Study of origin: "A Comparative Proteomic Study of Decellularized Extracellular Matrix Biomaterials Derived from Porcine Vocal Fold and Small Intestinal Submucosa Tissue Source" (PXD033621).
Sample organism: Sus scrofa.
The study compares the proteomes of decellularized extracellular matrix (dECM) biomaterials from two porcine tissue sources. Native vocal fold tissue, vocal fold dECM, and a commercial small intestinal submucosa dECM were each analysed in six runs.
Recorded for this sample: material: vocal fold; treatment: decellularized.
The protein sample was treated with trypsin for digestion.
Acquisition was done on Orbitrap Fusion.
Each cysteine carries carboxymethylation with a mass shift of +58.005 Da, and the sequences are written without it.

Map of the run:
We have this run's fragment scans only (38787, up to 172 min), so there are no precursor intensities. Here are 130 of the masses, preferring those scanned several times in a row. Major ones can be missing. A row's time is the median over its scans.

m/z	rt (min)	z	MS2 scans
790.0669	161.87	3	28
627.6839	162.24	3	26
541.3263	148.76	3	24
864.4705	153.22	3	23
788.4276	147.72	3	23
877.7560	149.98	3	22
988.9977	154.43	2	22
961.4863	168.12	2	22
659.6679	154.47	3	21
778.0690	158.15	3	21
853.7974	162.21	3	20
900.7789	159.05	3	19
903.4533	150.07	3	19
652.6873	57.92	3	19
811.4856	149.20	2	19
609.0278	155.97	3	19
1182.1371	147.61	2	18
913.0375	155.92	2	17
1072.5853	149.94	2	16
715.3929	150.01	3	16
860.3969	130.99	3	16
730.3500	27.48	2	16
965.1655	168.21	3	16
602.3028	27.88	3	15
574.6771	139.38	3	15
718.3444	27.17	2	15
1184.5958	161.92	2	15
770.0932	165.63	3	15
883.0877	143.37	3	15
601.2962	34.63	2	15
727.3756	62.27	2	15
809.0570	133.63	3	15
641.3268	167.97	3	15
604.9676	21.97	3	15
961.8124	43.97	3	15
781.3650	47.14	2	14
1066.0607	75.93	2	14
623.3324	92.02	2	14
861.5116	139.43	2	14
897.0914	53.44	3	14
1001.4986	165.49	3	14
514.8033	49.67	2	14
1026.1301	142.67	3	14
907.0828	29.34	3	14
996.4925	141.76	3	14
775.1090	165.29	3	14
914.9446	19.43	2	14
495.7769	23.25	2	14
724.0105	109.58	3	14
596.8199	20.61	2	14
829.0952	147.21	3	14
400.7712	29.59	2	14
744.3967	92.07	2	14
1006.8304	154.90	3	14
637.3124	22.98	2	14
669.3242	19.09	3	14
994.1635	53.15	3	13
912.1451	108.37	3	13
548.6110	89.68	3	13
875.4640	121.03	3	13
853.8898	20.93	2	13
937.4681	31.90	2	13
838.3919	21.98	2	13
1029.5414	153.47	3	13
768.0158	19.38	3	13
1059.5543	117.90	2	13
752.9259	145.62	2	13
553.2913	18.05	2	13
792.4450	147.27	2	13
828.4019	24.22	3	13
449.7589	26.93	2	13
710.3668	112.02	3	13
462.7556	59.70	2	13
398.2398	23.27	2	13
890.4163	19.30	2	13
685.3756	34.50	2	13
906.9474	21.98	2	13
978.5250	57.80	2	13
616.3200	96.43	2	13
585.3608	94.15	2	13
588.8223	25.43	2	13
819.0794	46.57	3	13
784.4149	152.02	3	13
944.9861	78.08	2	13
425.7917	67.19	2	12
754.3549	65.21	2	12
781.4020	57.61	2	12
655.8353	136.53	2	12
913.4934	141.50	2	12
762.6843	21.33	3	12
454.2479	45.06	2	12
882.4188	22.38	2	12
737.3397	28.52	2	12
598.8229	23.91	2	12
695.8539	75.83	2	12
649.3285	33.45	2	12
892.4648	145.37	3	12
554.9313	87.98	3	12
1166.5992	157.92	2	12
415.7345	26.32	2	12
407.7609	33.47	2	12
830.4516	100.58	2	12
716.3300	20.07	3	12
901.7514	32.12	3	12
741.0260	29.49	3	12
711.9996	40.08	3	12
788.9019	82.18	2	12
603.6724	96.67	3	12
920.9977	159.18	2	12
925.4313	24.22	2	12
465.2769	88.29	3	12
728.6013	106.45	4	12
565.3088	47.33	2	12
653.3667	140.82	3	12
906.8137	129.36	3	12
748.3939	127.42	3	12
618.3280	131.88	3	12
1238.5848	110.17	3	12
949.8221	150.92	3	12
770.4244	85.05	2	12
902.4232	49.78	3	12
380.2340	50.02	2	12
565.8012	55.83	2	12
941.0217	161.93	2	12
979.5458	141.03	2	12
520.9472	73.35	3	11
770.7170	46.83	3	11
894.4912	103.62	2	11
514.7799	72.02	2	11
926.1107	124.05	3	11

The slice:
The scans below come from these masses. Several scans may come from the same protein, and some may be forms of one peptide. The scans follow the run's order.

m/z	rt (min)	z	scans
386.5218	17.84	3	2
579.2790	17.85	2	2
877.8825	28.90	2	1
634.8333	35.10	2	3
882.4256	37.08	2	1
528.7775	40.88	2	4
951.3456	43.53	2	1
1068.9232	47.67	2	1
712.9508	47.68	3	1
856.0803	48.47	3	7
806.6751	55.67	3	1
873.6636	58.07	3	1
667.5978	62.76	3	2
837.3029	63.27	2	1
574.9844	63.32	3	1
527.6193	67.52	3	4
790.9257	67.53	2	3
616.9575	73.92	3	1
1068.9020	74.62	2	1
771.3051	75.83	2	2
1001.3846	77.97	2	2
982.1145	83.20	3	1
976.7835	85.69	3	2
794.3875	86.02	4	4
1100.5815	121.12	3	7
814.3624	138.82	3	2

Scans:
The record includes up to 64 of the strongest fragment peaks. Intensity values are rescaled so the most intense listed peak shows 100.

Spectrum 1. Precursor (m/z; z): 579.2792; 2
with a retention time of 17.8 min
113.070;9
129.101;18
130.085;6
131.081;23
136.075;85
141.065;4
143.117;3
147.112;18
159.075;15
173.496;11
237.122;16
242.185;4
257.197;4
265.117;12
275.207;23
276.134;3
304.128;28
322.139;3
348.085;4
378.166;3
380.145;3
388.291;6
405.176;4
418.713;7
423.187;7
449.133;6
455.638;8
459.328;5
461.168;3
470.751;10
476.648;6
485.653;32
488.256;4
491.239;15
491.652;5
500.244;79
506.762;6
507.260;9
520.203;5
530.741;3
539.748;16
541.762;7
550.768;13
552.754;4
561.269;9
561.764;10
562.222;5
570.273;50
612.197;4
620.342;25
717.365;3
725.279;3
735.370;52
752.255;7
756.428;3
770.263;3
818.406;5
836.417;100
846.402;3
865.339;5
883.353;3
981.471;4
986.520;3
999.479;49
Fragment annotation:
147.112  y1
275.207  y2
388.291  y3
459.328  y4
620.342  y5
735.370  y6
836.417  y7
418.713  y7^2
999.479  y8
500.244  y8^2
550.768  y9^2
159.075  b2
322.139  b3
423.187  b4
770.263  b7
883.353  b8
129.101  y1-18
130.085  y1-17
257.197  y2-18
717.365  y6-18
818.406  y7-18
981.471  y8-18
491.239  y8-18^2
541.762  y9-18^2
141.065  b2-18
304.128  b3-18
405.176  b4-18
520.203  b5-18
752.255  b7-18
865.339  b8-18
131.081  a2
570.273  parent-18^2
237.122  TY-28 internal
242.185  IK internal
265.117  TY internal
348.085  DCA internal
380.145  YTD internal
449.133  TDCA internal
461.168  DCAI internal
136.075  Imm-Y
Sequence: GTYTDCAIKK
Conf.: firm

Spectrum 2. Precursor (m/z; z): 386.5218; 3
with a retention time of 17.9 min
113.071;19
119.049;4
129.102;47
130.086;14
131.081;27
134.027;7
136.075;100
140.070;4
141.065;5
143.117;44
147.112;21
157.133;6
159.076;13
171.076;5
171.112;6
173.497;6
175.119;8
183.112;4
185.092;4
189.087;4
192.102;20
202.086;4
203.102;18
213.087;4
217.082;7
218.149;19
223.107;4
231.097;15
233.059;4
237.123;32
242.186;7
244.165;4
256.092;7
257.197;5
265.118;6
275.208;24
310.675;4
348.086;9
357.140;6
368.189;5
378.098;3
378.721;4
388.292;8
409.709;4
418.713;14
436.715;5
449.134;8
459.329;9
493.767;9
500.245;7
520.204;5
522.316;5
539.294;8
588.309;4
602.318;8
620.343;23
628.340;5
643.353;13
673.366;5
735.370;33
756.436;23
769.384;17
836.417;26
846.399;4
The same neutral mass as scan 1, at another charge and at about the same time. The peaks in common include that scan's y2, y3, y4, y5, y6, y7, y7^2 and y8^2.
Fragment annotation:
147.112  y1
275.208  y2
388.292  y3
459.329  y4
620.343  y5
310.675  y5^2
735.370  y6
368.189  y6^2
836.417  y7
418.713  y7^2
500.245  y8^2
159.076  b2
129.102  y1-18
130.086  y1-17
257.197  y2-18
409.709  y7-18^2
141.065  b2-18
520.204  b5-18
131.081  a2
189.087  TD-28 internal
217.082  TD internal
233.059  CA internal
237.123  TY-28 internal
242.186  IK internal
265.118  TY internal
348.086  DCA internal
378.098  TDC internal
449.134  TDCA internal
136.075  Imm-Y
Sequence: GTYTDCAIKK
Conf.: firm

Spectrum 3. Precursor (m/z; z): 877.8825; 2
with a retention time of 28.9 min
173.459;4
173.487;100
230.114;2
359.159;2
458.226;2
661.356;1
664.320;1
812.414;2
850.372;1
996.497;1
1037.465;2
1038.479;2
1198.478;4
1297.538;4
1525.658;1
Fragment annotation:
661.356  y7
1037.465  y10
1198.478  y11
1297.538  y12
1525.658  y14
230.114  b2
359.159  b3
458.226  b4
Sequence: TQEVVCTNCPTGTTGK
Conf.: good

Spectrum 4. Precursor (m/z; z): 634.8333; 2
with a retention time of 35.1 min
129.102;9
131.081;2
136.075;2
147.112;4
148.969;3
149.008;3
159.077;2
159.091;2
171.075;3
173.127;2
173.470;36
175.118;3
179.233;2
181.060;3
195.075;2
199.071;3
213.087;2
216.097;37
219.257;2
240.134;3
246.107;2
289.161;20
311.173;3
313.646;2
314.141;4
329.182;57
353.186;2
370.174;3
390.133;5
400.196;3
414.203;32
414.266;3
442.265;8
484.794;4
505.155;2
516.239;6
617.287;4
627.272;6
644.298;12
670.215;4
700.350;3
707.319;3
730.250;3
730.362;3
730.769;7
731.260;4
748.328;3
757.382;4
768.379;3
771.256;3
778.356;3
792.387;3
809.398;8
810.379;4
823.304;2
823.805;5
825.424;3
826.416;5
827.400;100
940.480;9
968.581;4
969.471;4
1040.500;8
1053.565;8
Fragment annotation:
175.118  y1
289.161  y2
827.400  y7
414.203  y7^2
940.480  y8
1053.565  y9
216.097  b2
329.182  b3
442.265  b4
810.379  y7-17
199.071  b2-17
311.173  b3-18
Sequence: SQLLPPTQN[Deamidated]NR
Conf.: good

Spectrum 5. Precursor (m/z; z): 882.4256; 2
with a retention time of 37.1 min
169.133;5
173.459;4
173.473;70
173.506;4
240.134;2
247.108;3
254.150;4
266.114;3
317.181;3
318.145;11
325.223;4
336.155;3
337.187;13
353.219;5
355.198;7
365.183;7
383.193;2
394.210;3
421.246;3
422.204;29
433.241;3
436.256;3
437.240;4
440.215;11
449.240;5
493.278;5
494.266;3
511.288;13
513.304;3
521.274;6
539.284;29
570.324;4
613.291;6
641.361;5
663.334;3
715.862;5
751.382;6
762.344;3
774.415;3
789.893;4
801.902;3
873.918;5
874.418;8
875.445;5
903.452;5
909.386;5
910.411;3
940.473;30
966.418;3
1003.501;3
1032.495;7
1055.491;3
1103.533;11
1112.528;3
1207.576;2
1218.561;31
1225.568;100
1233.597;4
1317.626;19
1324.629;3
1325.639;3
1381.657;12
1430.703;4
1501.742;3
Fragment annotation:
317.181  y3
513.304  y5
570.324  y6
641.361  y7
940.473  y10
1055.491  y11
1112.528  y12
1225.568  y13
613.291  y13^2
1324.629  y14
1381.657  y15
383.193  b4
440.215  b5
539.284  b6
266.114  b3-18
365.183  b4-18
422.204  b5-18
521.274  b6-18
355.198  a4
511.288  a6
873.918  parent-17^2
254.150  GPV internal
353.219  PVGV internal
874.418  parent-17^2+i
1325.639  y14+i
Sequence: EGPVGVP[Oxidation]GDP[Oxidation]GEAGPVGP[Oxidation]K
Conf.: fair

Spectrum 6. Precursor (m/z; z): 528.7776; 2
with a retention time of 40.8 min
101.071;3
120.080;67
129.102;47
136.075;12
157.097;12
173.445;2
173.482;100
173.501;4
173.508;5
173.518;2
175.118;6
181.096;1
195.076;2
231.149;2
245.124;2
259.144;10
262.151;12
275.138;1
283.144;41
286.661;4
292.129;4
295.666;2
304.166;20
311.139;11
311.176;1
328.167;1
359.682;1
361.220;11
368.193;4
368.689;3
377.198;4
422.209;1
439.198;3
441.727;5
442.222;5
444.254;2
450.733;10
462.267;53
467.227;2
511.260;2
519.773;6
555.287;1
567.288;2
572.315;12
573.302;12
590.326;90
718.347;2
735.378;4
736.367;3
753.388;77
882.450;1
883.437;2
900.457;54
Fragment annotation:
175.118  y1
262.151  y2
361.220  y3
462.267  y4
590.326  y5
295.666  y5^2
753.388  y6
377.198  y6^2
900.457  y7
450.733  y7^2
157.097  b2
304.166  b3
467.227  b4
245.124  y2-17
444.254  y4-18
572.315  y5-18
573.302  y5-17
286.661  y5-18^2
735.378  y6-18
736.367  y6-17
368.193  y6-18^2
368.689  y6-17^2
883.437  y7-17
441.727  y7-18^2
442.222  y7-17^2
129.102  a2
519.773  parent-18^2
283.144  FY-28 internal
292.129  YQ internal
311.139  FY internal
439.198  FYQ internal
101.071  Imm-Q
120.080  Imm-F
136.075  Imm-Y
Sequence: GVFYQTVSR
Conf.: firm

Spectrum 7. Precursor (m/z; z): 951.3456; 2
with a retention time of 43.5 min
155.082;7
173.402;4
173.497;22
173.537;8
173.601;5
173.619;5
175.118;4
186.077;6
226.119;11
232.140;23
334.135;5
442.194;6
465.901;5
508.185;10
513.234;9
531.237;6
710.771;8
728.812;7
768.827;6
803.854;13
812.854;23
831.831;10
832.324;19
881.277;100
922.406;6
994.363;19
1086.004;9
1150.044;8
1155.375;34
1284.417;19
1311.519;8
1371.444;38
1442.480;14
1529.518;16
Fragment annotation:
175.118  y1
232.140  y2
508.185  y4
881.277  y7
994.363  y8
1155.375  y9
1284.417  y10
1371.444  y11
1442.480  y12
1529.518  y13
531.237  b6
155.082  b2-18
226.119  b3-18
442.194  b5-18
513.234  b6-18
Sequence: ATAESASECLPCDCN[Deamidated]GR
Conf.: firm

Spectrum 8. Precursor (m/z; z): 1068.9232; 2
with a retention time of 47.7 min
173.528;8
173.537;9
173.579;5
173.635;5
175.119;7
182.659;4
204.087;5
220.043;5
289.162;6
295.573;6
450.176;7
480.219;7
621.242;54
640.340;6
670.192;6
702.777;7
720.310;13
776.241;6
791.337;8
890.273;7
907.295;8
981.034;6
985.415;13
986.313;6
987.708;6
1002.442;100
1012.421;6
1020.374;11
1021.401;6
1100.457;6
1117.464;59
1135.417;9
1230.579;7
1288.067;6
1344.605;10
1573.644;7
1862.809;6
Fragment annotation:
175.119  y1
289.162  y2
450.176  y3
621.242  y5
720.310  y6
791.337  y7
1002.442  y9
1117.464  y10
1344.605  y12
907.295  b7
1020.374  b8
1135.417  b9
1573.644  b14
985.415  y9-17
1100.457  y10-17
890.273  b7-17
Sequence: LCQCNDNIDPNAVGNCNR
Conf.: firm

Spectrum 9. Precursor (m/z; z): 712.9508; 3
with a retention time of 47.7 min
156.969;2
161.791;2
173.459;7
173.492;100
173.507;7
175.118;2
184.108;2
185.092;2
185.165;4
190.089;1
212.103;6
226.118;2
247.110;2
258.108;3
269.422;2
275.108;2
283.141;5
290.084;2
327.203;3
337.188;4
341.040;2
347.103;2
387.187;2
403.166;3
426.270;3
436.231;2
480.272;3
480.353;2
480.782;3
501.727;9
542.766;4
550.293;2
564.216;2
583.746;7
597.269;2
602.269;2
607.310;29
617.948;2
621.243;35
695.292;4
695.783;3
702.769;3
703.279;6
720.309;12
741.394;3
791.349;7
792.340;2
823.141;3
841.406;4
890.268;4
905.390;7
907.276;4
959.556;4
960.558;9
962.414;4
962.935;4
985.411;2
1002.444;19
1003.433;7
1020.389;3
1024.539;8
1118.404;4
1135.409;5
The same neutral mass as scan 8, at another charge and at about the same time. The peaks in common include scan 8's b8, b9, y1, y5, y6, y7 and y9.
Fragment annotation:
175.118  y1
564.216  y4
621.243  y5
720.309  y6
791.349  y7
905.390  y8
1002.444  y9
501.727  y9^2
275.108  b2
403.166  b3
1020.389  b8
1135.409  b9
703.279  y6-17
985.411  y9-17
890.268  b7-17
247.110  a2
283.141  PNA internal
Sequence: LCQCNDNIDPNAVGNCNR
Conf.: firm

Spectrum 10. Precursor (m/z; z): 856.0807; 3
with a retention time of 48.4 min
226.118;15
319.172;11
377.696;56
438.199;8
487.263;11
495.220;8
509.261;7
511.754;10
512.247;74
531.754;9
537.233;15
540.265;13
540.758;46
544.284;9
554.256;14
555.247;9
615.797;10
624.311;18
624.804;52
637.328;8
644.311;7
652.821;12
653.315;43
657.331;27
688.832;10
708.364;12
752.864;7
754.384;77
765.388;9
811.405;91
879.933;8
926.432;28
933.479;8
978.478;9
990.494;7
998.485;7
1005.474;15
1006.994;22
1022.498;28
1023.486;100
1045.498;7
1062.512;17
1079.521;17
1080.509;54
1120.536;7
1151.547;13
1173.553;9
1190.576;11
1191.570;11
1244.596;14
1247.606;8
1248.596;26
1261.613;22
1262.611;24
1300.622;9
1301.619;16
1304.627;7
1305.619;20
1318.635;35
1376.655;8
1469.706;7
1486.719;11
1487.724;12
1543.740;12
Fragment annotation: nothing assigned
Sequence: unidentified

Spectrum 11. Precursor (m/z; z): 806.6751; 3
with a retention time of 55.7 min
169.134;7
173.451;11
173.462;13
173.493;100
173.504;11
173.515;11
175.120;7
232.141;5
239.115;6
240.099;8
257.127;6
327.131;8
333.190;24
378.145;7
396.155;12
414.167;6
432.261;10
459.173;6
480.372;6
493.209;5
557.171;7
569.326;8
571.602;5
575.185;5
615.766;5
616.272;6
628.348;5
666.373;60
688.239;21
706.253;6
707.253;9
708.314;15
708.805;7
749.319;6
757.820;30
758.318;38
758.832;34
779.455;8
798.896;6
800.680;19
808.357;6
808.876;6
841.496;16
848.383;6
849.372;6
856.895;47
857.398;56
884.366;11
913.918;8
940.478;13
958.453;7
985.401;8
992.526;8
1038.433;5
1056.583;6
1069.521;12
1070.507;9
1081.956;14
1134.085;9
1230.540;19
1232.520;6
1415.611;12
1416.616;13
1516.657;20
Fragment annotation:
175.120  y1
232.141  y2
333.190  y3
432.261  y4
569.326  y5
666.373  y6
779.455  y7
940.478  y8
1069.521  y9
1230.540  y10
615.766  y10^2
1415.611  y12
708.314  y12^2
1516.657  y13
758.832  y13^2
808.357  y14^2
856.895  y15^2
913.918  y16^2
257.127  b2
706.253  b6
848.383  y15-17^2
239.115  b2-18
240.099  b2-17
327.131  b3-17
414.167  b4-17
575.185  b5-17
688.239  b6-18
884.366  b8-18
985.401  b9-18
800.680  parent-18^3
616.272  y10^2+i
857.398  y15^2+i
1416.616  y12+i
Sequence: QQSSCNPVTGQCECLPHVTGR
Conf.: firm

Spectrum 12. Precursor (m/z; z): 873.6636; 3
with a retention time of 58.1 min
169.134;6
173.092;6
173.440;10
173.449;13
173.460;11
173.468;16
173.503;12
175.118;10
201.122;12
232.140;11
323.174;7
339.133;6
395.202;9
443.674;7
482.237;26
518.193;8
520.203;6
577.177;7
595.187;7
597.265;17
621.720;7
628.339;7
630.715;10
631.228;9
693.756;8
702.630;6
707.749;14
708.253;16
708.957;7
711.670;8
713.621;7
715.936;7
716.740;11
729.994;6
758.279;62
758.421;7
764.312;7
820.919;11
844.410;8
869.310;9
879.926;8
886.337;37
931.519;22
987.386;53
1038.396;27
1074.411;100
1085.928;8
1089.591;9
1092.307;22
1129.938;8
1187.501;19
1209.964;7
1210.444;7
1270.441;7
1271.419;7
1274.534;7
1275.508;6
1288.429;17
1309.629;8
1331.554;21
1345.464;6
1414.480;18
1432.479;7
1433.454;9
Fragment annotation:
175.118  y1
232.140  y2
395.202  y3
482.237  y4
597.265  y5
758.279  y6
886.337  y7
443.674  y7^2
987.386  y8
1074.411  y9
1187.501  y10
1274.534  y11
1331.554  y12
1085.928  y19^2
1209.964  y21^2
1092.307  b9
595.187  b10^2
1288.429  b11
1345.464  b12
1432.479  b13
716.740  b13^2
869.310  y7-17
1414.480  b13-18
173.092  a2
201.122  SL internal
Sequence: EACSPCHCSPVGSLSTQCDSYGR
Conf.: firm

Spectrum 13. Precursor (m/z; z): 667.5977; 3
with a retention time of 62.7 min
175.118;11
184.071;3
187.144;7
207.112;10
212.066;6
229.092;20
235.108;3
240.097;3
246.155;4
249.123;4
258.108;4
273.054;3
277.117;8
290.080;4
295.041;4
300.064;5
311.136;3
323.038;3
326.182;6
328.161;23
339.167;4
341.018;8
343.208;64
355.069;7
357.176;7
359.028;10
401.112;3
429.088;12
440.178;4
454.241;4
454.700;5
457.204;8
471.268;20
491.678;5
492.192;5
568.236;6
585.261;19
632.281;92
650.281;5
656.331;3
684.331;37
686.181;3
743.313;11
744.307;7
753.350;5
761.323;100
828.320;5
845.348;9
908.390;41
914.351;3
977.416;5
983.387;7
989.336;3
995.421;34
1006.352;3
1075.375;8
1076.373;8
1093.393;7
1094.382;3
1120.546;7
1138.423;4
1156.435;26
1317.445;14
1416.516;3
Fragment annotation:
175.118  y1
246.155  y2
343.208  y3
471.268  y4
632.281  y5
761.323  y6
908.390  y7
454.700  y7^2
995.421  y8
1156.435  y9
1317.445  y10
1416.516  y11
229.092  b2
328.161  b3
457.204  b4
585.261  b5
684.331  b6
845.348  b7
1006.352  b8
1093.393  b9
326.182  y3-17
454.241  y4-17
743.313  y6-18
977.416  y8-18
1138.423  y9-18
212.066  b2-17
311.136  b3-17
440.178  b4-17
568.236  b5-17
828.320  b7-17
989.336  b8-17
1075.375  b9-18
1076.373  b9-17
656.331  a6
207.112  SF-28 internal
235.108  SF internal
240.097  EQ-18 internal
249.123  FE-28 internal
258.108  EQ internal
277.117  FE internal
290.080  CQ internal
295.041  CC-28 internal
323.038  CC internal
339.167  VEQ-18 internal
357.176  VEQ internal
Sequence: NNVEQVCCSFECQPAR
Conf.: firm

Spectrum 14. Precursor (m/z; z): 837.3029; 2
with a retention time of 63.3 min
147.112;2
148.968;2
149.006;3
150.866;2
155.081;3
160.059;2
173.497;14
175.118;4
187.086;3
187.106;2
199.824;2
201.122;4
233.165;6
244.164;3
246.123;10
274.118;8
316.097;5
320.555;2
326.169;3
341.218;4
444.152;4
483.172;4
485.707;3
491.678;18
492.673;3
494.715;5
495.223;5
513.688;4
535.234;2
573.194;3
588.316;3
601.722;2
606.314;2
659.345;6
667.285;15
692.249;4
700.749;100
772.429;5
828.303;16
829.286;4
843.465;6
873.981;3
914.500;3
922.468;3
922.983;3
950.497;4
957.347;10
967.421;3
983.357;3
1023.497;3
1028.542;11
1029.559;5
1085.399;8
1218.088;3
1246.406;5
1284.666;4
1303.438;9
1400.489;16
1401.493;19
Fragment annotation:
175.118  y1
667.285  y5
828.303  y6
957.347  y7
1085.399  y8
1246.406  y9
1303.438  y10
1400.489  y11
700.749  y11^2
274.118  b2
829.286  b7-17
246.123  a2
155.081  PG internal
316.097  PGC internal
444.152  PGCQ internal
573.194  PGCQE internal
1401.493  y11+i
Sequence: SWPGCQECPACYR
Conf.: firm

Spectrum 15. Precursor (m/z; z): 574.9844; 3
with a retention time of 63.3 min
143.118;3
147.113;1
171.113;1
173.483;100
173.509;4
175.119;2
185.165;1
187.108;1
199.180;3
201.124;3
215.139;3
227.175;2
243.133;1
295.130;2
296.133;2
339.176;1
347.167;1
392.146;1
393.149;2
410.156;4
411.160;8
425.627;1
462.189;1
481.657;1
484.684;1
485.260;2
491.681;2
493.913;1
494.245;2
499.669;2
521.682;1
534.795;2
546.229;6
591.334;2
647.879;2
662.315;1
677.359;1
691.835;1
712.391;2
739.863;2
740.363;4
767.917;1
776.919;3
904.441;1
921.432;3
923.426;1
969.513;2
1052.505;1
Fragment annotation:
147.113  y1
969.513  y9
485.260  y9^2
534.795  y10^2
591.334  y11^2
647.879  y12^2
712.391  y13^2
776.919  y14^2
171.113  b2
767.917  y14-18^2
143.118  a2
Sequence: GLEELLVGGSHLKENK
Conf.: good

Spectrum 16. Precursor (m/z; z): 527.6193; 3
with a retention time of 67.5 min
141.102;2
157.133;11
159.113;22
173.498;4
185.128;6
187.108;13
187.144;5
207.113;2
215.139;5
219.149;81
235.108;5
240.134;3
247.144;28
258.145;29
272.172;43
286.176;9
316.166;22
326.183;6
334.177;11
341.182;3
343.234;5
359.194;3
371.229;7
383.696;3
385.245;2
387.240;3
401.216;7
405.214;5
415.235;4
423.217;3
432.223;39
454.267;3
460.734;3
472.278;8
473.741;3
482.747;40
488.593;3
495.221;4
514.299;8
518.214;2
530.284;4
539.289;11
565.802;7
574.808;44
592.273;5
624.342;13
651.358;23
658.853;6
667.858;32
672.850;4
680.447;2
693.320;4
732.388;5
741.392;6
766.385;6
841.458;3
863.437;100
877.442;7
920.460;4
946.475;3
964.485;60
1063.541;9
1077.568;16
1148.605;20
Fragment annotation:
272.172  y2
401.216  y3
514.299  y4
651.358  y5
326.183  y5^2
766.385  y6
383.696  y6^2
863.437  y7
432.223  y7^2
964.485  y8
482.747  y8^2
1077.568  y9
539.289  y9^2
1148.605  y10
574.808  y10^2
624.342  y11^2
667.858  y12^2
741.392  y13^2
247.144  b2
334.177  b3
423.217  y7-18^2
946.475  y8-18
473.741  y8-18^2
530.284  y9-18^2
565.802  y10-18^2
658.853  y12-18^2
732.388  y13-18^2
316.166  b3-18
415.235  b4-18
219.149  a2
157.133  AI-28 internal
159.113  SV-28 internal
185.128  AI internal
187.108  SV internal
187.144  IT-28 internal
207.113  FS-28 internal
215.139  IT internal
235.108  FS internal
240.134  SVA-18 internal
258.145  SVA internal
286.176  AIT internal
371.229  SVAI internal
385.245  VAIT internal
405.214  FSVA internal
495.221  DHLE internal
592.273  PDHLE internal
Sequence: VFSVAITPDHLEPR
Conf.: firm

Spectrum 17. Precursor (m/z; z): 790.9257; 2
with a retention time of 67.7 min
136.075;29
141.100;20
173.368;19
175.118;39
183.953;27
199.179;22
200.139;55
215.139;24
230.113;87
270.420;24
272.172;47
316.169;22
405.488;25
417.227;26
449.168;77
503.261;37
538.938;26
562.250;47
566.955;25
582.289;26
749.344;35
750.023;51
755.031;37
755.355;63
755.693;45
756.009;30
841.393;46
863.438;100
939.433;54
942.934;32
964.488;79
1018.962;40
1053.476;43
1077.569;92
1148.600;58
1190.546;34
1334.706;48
The same neutral mass as scan 16, at another charge and at about the same time. Shared peaks include that scan's y2, y7, y8, y9 and y10.
Fragment annotation:
175.118  y1
272.172  y2
863.438  y7
964.488  y8
1077.569  y9
1148.600  y10
1334.706  y12
316.169  b3-18
Sequence: VFSVAITPDHLEPR
Conf.: firm

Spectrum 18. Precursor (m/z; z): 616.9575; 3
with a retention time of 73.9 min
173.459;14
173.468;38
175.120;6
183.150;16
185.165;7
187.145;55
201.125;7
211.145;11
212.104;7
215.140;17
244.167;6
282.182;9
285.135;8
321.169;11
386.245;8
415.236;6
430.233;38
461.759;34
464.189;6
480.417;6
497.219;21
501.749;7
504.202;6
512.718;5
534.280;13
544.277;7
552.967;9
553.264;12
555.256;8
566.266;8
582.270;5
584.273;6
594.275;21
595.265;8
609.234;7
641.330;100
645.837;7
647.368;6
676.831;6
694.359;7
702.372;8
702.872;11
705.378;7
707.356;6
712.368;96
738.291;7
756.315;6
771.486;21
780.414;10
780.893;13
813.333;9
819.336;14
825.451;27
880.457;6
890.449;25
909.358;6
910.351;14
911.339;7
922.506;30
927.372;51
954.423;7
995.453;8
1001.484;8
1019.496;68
Fragment annotation:
430.233  y4
544.277  y5
641.330  y6
321.169  y6^2
712.368  y7
825.451  y8
922.506  y9
461.759  y9^2
694.359  y13^2
609.234  b5
756.315  b6
813.333  b7
927.372  b8
464.189  b8^2
512.718  b9^2
738.291  b6-18
909.358  b8-18
910.351  b8-17
504.202  b9-17^2
183.150  PL-28 internal
211.145  PL internal
212.104  NP internal
282.182  PLA internal
Sequence: CKDGFFGNPLAPNPADK
Conf.: firm

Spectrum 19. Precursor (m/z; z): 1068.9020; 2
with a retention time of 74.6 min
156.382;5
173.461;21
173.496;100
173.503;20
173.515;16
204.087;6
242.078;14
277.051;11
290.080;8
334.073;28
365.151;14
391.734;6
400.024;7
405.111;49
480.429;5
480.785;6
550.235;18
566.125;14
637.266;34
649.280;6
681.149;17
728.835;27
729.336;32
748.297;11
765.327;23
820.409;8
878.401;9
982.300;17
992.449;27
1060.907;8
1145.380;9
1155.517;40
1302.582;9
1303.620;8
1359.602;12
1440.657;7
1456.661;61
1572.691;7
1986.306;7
Fragment annotation:
365.151  y3
550.235  y5
637.266  y6
765.327  y7
878.401  y8
992.449  y9
1155.517  y10
1302.582  y11
1359.602  y12
1456.661  y13
728.835  y13^2
277.051  b2
334.073  b3
405.111  b4
566.125  b5
681.149  b6
982.300  b9
748.297  y7-17
290.080  CGA internal
729.336  y13^2+i
Sequence: DCGACDPGFYNLQSGQGCK
Conf.: firm

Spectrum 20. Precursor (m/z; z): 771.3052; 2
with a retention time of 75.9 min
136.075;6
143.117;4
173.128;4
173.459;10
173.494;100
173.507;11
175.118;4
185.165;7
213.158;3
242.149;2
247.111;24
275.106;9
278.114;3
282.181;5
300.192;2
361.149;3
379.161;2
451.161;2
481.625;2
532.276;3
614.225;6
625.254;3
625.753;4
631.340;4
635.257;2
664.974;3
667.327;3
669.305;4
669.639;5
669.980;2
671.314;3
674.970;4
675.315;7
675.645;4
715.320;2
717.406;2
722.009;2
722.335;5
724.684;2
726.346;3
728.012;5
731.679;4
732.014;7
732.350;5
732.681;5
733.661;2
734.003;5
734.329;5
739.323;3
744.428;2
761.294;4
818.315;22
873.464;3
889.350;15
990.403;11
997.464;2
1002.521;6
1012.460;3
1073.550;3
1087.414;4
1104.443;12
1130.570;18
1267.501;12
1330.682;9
Fragment annotation:
175.118  y1
451.161  y3
614.225  y4
761.294  y5
818.315  y6
889.350  y7
990.403  y8
1104.443  y9
1267.501  y10
275.106  b2
1087.414  y9-17
625.254  y10-18^2
635.257  b5-18
247.111  a2
361.149  YNT-18 internal
379.161  YNT internal
136.075  Imm-Y
625.753  y10-18^2+i
Sequence: CIYNTAGFYCDR
Conf.: firm

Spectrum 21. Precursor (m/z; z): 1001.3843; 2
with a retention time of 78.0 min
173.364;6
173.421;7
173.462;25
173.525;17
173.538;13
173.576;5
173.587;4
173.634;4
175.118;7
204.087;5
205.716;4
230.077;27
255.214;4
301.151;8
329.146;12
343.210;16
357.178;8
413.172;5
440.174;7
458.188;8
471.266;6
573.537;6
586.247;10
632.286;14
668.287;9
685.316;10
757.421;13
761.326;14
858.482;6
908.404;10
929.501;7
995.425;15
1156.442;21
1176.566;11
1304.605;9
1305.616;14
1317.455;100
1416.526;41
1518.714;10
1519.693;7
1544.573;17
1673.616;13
Compared with scan 13, the neutral mass is about 0.98 Da heavier. The peaks in common include that scan's y4, y5, y6, y7, y8, y9, y10 and y11. Shifted by that mass: that scan's b2 to 230.077, b3 to 329.146, b4 to 458.188, b5 to 586.247, b6 to 685.316.
Fragment annotation:
175.118  y1
343.210  y3
471.266  y4
632.286  y5
761.326  y6
908.404  y7
995.425  y8
1156.442  y9
1317.455  y10
1416.526  y11
1544.573  y12
1673.616  y13
230.077  b2
329.146  b3
458.188  b4
586.247  b5
685.316  b6
440.174  b4-18
668.287  b6-17
301.151  a3
357.178  VEQ internal
Sequence: NN[Deamidated]VEQVCCSFECQPAR
Conf.: tentative
Runners-up: N[Deamidated]NVEQVCCSFECQPAR (tentative)
Localization is not certain.

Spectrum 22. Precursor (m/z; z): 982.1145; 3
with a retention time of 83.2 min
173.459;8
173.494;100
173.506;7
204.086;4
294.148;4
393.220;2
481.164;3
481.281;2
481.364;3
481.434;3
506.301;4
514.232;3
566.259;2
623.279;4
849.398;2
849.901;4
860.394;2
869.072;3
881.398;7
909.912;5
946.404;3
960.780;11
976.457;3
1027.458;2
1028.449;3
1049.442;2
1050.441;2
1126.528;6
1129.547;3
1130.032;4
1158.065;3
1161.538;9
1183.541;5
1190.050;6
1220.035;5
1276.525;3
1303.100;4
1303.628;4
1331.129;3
Fragment annotation:
294.148  y2
393.220  y3
506.301  y4
881.398  y15^2
909.912  y16^2
1161.538  y21^2
1190.050  y22^2
1331.129  y25^2
566.259  b6
623.279  b7
1027.458  b11
514.232  b11^2
1126.528  b12
1183.541  b13
1049.442  b21^2
1220.035  b24^2
849.398  y15-64^2
960.780  parent-64^3
976.457  parent-17^3
849.901  y15-64^2+i
Sequence: GPEGPQGPP[Oxidation]GHVGPP[Oxidation]GP[Oxidation]DECEILDIVM[Oxidation]K
Conf.: speculative
Runners-up: GPEGPQGPP[Oxidation]GHVGP[Oxidation]P[Oxidation]GPDECEILDIVM[Oxidation]K (speculative)
Localization is not certain.

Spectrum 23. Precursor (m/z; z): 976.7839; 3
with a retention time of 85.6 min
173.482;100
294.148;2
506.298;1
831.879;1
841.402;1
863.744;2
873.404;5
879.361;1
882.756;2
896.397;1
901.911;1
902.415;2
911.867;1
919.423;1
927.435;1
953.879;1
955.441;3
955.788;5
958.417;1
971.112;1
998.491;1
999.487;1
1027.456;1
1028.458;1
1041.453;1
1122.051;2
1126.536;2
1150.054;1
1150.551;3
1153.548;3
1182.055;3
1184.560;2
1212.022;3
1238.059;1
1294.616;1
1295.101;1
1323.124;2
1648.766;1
Fragment annotation:
294.148  y2
506.298  y4
1648.766  y14
873.404  y15^2
901.911  y16^2
1153.548  y21^2
1182.055  y22^2
1294.616  y24^2
1323.124  y25^2
1027.456  b11
1126.536  b12
831.879  b18^2
896.397  b19^2
1212.022  b24^2
841.402  y15-64^2
1150.054  y22-64^2
971.112  parent-17^3
902.415  y16^2+i
1028.458  b11+i
1150.551  y22-64^2+i
Sequence: GPEGPQGPP[Oxidation]GHVGPP[Oxidation]GPDECEILDIVM[Oxidation]K
Conf.: speculative

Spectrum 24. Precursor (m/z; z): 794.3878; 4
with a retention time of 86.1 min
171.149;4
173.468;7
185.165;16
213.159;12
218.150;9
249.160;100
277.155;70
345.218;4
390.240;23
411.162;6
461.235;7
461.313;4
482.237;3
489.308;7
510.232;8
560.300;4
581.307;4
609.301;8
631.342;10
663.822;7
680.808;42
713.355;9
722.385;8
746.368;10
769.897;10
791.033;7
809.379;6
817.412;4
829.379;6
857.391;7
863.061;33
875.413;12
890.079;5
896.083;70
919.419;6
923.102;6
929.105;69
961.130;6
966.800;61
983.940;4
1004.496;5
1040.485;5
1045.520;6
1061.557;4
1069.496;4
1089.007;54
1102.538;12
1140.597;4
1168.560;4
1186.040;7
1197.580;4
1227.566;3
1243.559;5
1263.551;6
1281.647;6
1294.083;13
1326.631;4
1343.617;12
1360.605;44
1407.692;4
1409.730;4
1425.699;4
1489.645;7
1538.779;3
Fragment annotation:
218.150  y2
461.235  y4
560.300  y5
631.342  y6
746.368  y7
875.413  y8
1045.520  y10
1102.538  y11
1263.551  y12
1360.605  y13
680.808  y13^2
1489.645  y14
809.379  y15^2
919.419  y17^2
983.940  y18^2
1040.485  y19^2
1089.007  y20^2
1186.040  y22^2
791.033  y22^3
1243.559  y23^2
829.379  y23^3
1294.083  y24^2
863.061  y24^3
1343.617  y25^2
896.083  y25^3
929.105  y26^3
966.800  y27^3
1004.496  y28^3
277.155  b2
390.240  b3
489.308  b4
249.160  a2
461.313  a4
185.165  IV-28 internal
213.159  IV internal
411.162  TDGH internal
Sequence: YLIVVTDGHPLEGYKEPCGGLEDAVNEAK
Conf.: firm

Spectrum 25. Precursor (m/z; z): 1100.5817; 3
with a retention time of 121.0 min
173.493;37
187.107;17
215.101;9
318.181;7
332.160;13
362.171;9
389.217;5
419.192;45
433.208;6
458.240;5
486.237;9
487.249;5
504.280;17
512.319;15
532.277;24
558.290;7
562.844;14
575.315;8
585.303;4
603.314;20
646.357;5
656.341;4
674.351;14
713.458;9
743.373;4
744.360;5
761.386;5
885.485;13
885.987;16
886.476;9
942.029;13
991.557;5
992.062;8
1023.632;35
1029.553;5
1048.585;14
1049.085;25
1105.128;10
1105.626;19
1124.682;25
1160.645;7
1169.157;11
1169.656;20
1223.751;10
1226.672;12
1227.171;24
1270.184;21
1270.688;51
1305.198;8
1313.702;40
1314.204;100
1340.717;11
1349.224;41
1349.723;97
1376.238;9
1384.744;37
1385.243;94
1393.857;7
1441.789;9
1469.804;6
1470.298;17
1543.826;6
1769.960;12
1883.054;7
Fragment annotation:
713.458  y7
1023.632  y10
512.319  y10^2
1124.682  y11
562.844  y11^2
1223.751  y12
1393.857  y14
1769.960  y17
885.485  y17^2
1883.054  y18
942.029  y18^2
991.557  y19^2
1048.585  y20^2
1105.128  y21^2
1169.157  y22^2
1226.672  y23^2
1270.184  y24^2
1313.702  y25^2
1349.224  y26^2
1384.744  y27^2
1469.804  y29^2
215.101  b2
362.171  b3
419.192  b4
532.277  b5
603.314  b6
674.351  b7
761.386  b8
1160.645  y22-17^2
1305.198  y25-17^2
1340.717  y26-17^2
1376.238  y27-17^2
585.303  b6-18
656.341  b7-18
743.373  b8-18
187.107  a2
504.280  a5
646.357  a7
318.181  FGL internal
389.217  FGLA internal
885.987  y17^2+i
992.062  y19^2+i
1049.085  y20^2+i
1105.626  y21^2+i
1169.656  y22^2+i
1227.171  y23^2+i
1270.688  y24^2+i
1314.204  y25^2+i
1349.723  y26^2+i
1385.243  y27^2+i
1470.298  y29^2+i
Sequence: DVFGLAASSDQLNVISCQGLVTPGRPGISLVK
Conf.: firm

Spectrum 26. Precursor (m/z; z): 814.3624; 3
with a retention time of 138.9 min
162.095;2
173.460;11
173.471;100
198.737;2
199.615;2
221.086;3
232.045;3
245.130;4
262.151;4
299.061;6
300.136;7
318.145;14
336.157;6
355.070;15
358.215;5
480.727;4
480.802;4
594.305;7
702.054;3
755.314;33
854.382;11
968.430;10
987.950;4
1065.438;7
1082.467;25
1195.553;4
Fragment annotation:
262.151  y2
594.305  y5
755.314  y6
854.382  y7
968.430  y8
1082.467  y9
1195.553  y10
987.950  y16^2
336.157  b3
1065.438  y9-17
318.145  b3-18
245.130  PF internal
358.215  PFL internal
Sequence: FSTMPFLFCNINNVCNFASR
Conf.: good

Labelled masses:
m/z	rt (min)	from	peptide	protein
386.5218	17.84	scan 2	GTYTDCAIKK	Collagen alpha-1(VI) chain (A0A480QX91)
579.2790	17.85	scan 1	GTYTDCAIKK	Collagen alpha-1(VI) chain (A0A480QX91)
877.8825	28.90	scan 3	TQEVVCTNCPTGTTGK	LAMC1
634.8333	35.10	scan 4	SQLLPPTQN[Deamidated]NR	Collagen alpha-1(VI) chain (A0A480QX91)
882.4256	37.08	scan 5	EGPVGVP[Oxidation]GDP[Oxidation]GEAGPVGP[Oxidation]K (uncertain)	Collagen alpha-1(VI) chain (A0A480QX91), if the peptide is right
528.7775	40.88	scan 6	GVFYQTVSR	Collagen alpha-1(VI) chain (A0A480QX91)
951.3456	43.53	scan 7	ATAESASECLPCDCN[Deamidated]GR	LAMC1
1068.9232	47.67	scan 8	LCQCNDNIDPNAVGNCNR	LAMC1
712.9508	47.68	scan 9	LCQCNDNIDPNAVGNCNR	LAMC1
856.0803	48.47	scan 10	unassigned	-
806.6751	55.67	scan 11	QQSSCNPVTGQCECLPHVTGR	LAMC1
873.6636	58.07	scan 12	EACSPCHCSPVGSLSTQCDSYGR	LAMC1
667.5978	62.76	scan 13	NNVEQVCCSFECQPAR	Collagen alpha-1(VI) chain (A0A480QX91)
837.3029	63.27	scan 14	SWPGCQECPACYR	LAMC1
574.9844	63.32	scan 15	GLEELLVGGSHLKENK	Collagen alpha-1(VI) chain (A0A480QX91)
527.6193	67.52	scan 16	VFSVAITPDHLEPR	Collagen alpha-1(VI) chain (A0A480QX91)
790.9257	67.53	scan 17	VFSVAITPDHLEPR	Collagen alpha-1(VI) chain (A0A480QX91)
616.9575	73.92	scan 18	CKDGFFGNPLAPNPADK	LAMC1
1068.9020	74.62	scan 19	DCGACDPGFYNLQSGQGCK	LAMC1
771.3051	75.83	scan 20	CIYNTAGFYCDR	LAMC1
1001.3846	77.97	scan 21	NN[Deamidated]VEQVCCSFECQPAR (site uncertain)	Collagen alpha-1(VI) chain (A0A480QX91)
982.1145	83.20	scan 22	GPEGPQGPP[Oxidation]GHVGPP[Oxidation]GP[Oxidation]DECEILDIVM[Oxidation]K (only a guess)	Collagen alpha-1(VI) chain (A0A480QX91), if the peptide is right
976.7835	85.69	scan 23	GPEGPQGPP[Oxidation]GHVGPP[Oxidation]GPDECEILDIVM[Oxidation]K (only a guess)	Collagen alpha-1(VI) chain (A0A480QX91), if the peptide is right
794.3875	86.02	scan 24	YLIVVTDGHPLEGYKEPCGGLEDAVNEAK	Collagen alpha-1(VI) chain (A0A480QX91)
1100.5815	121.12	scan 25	DVFGLAASSDQLNVISCQGLVTPGRPGISLVK	Collagen alpha-1(VI) chain (A0A480QX91)
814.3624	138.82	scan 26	FSTMPFLFCNINNVCNFASR	COL4A1

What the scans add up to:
- Scans 1, 2, 4, 6, 13, 15, 16, 17, 21, 24 and 25: 8 peptides of Collagen alpha-1(VI) chain (A0A480QX91). These scans cover residues 126-180, 186-199, 241-256, 834-844, 880-911 and 1136-1144 of its 1149 residues. Scans 5, 22 and 23 may belong here too.
- Scans 3, 7, 8, 9, 11, 12, 14, 18, 19 and 20: 9 peptides of Laminin subunit gamma-1 (LAMC1, A0A8D0REQ7). These scans cover residues 330-346, 392-414, 786-801, 826-843, 851-879, 893-932 and 1023-1035 of its 1608 residues.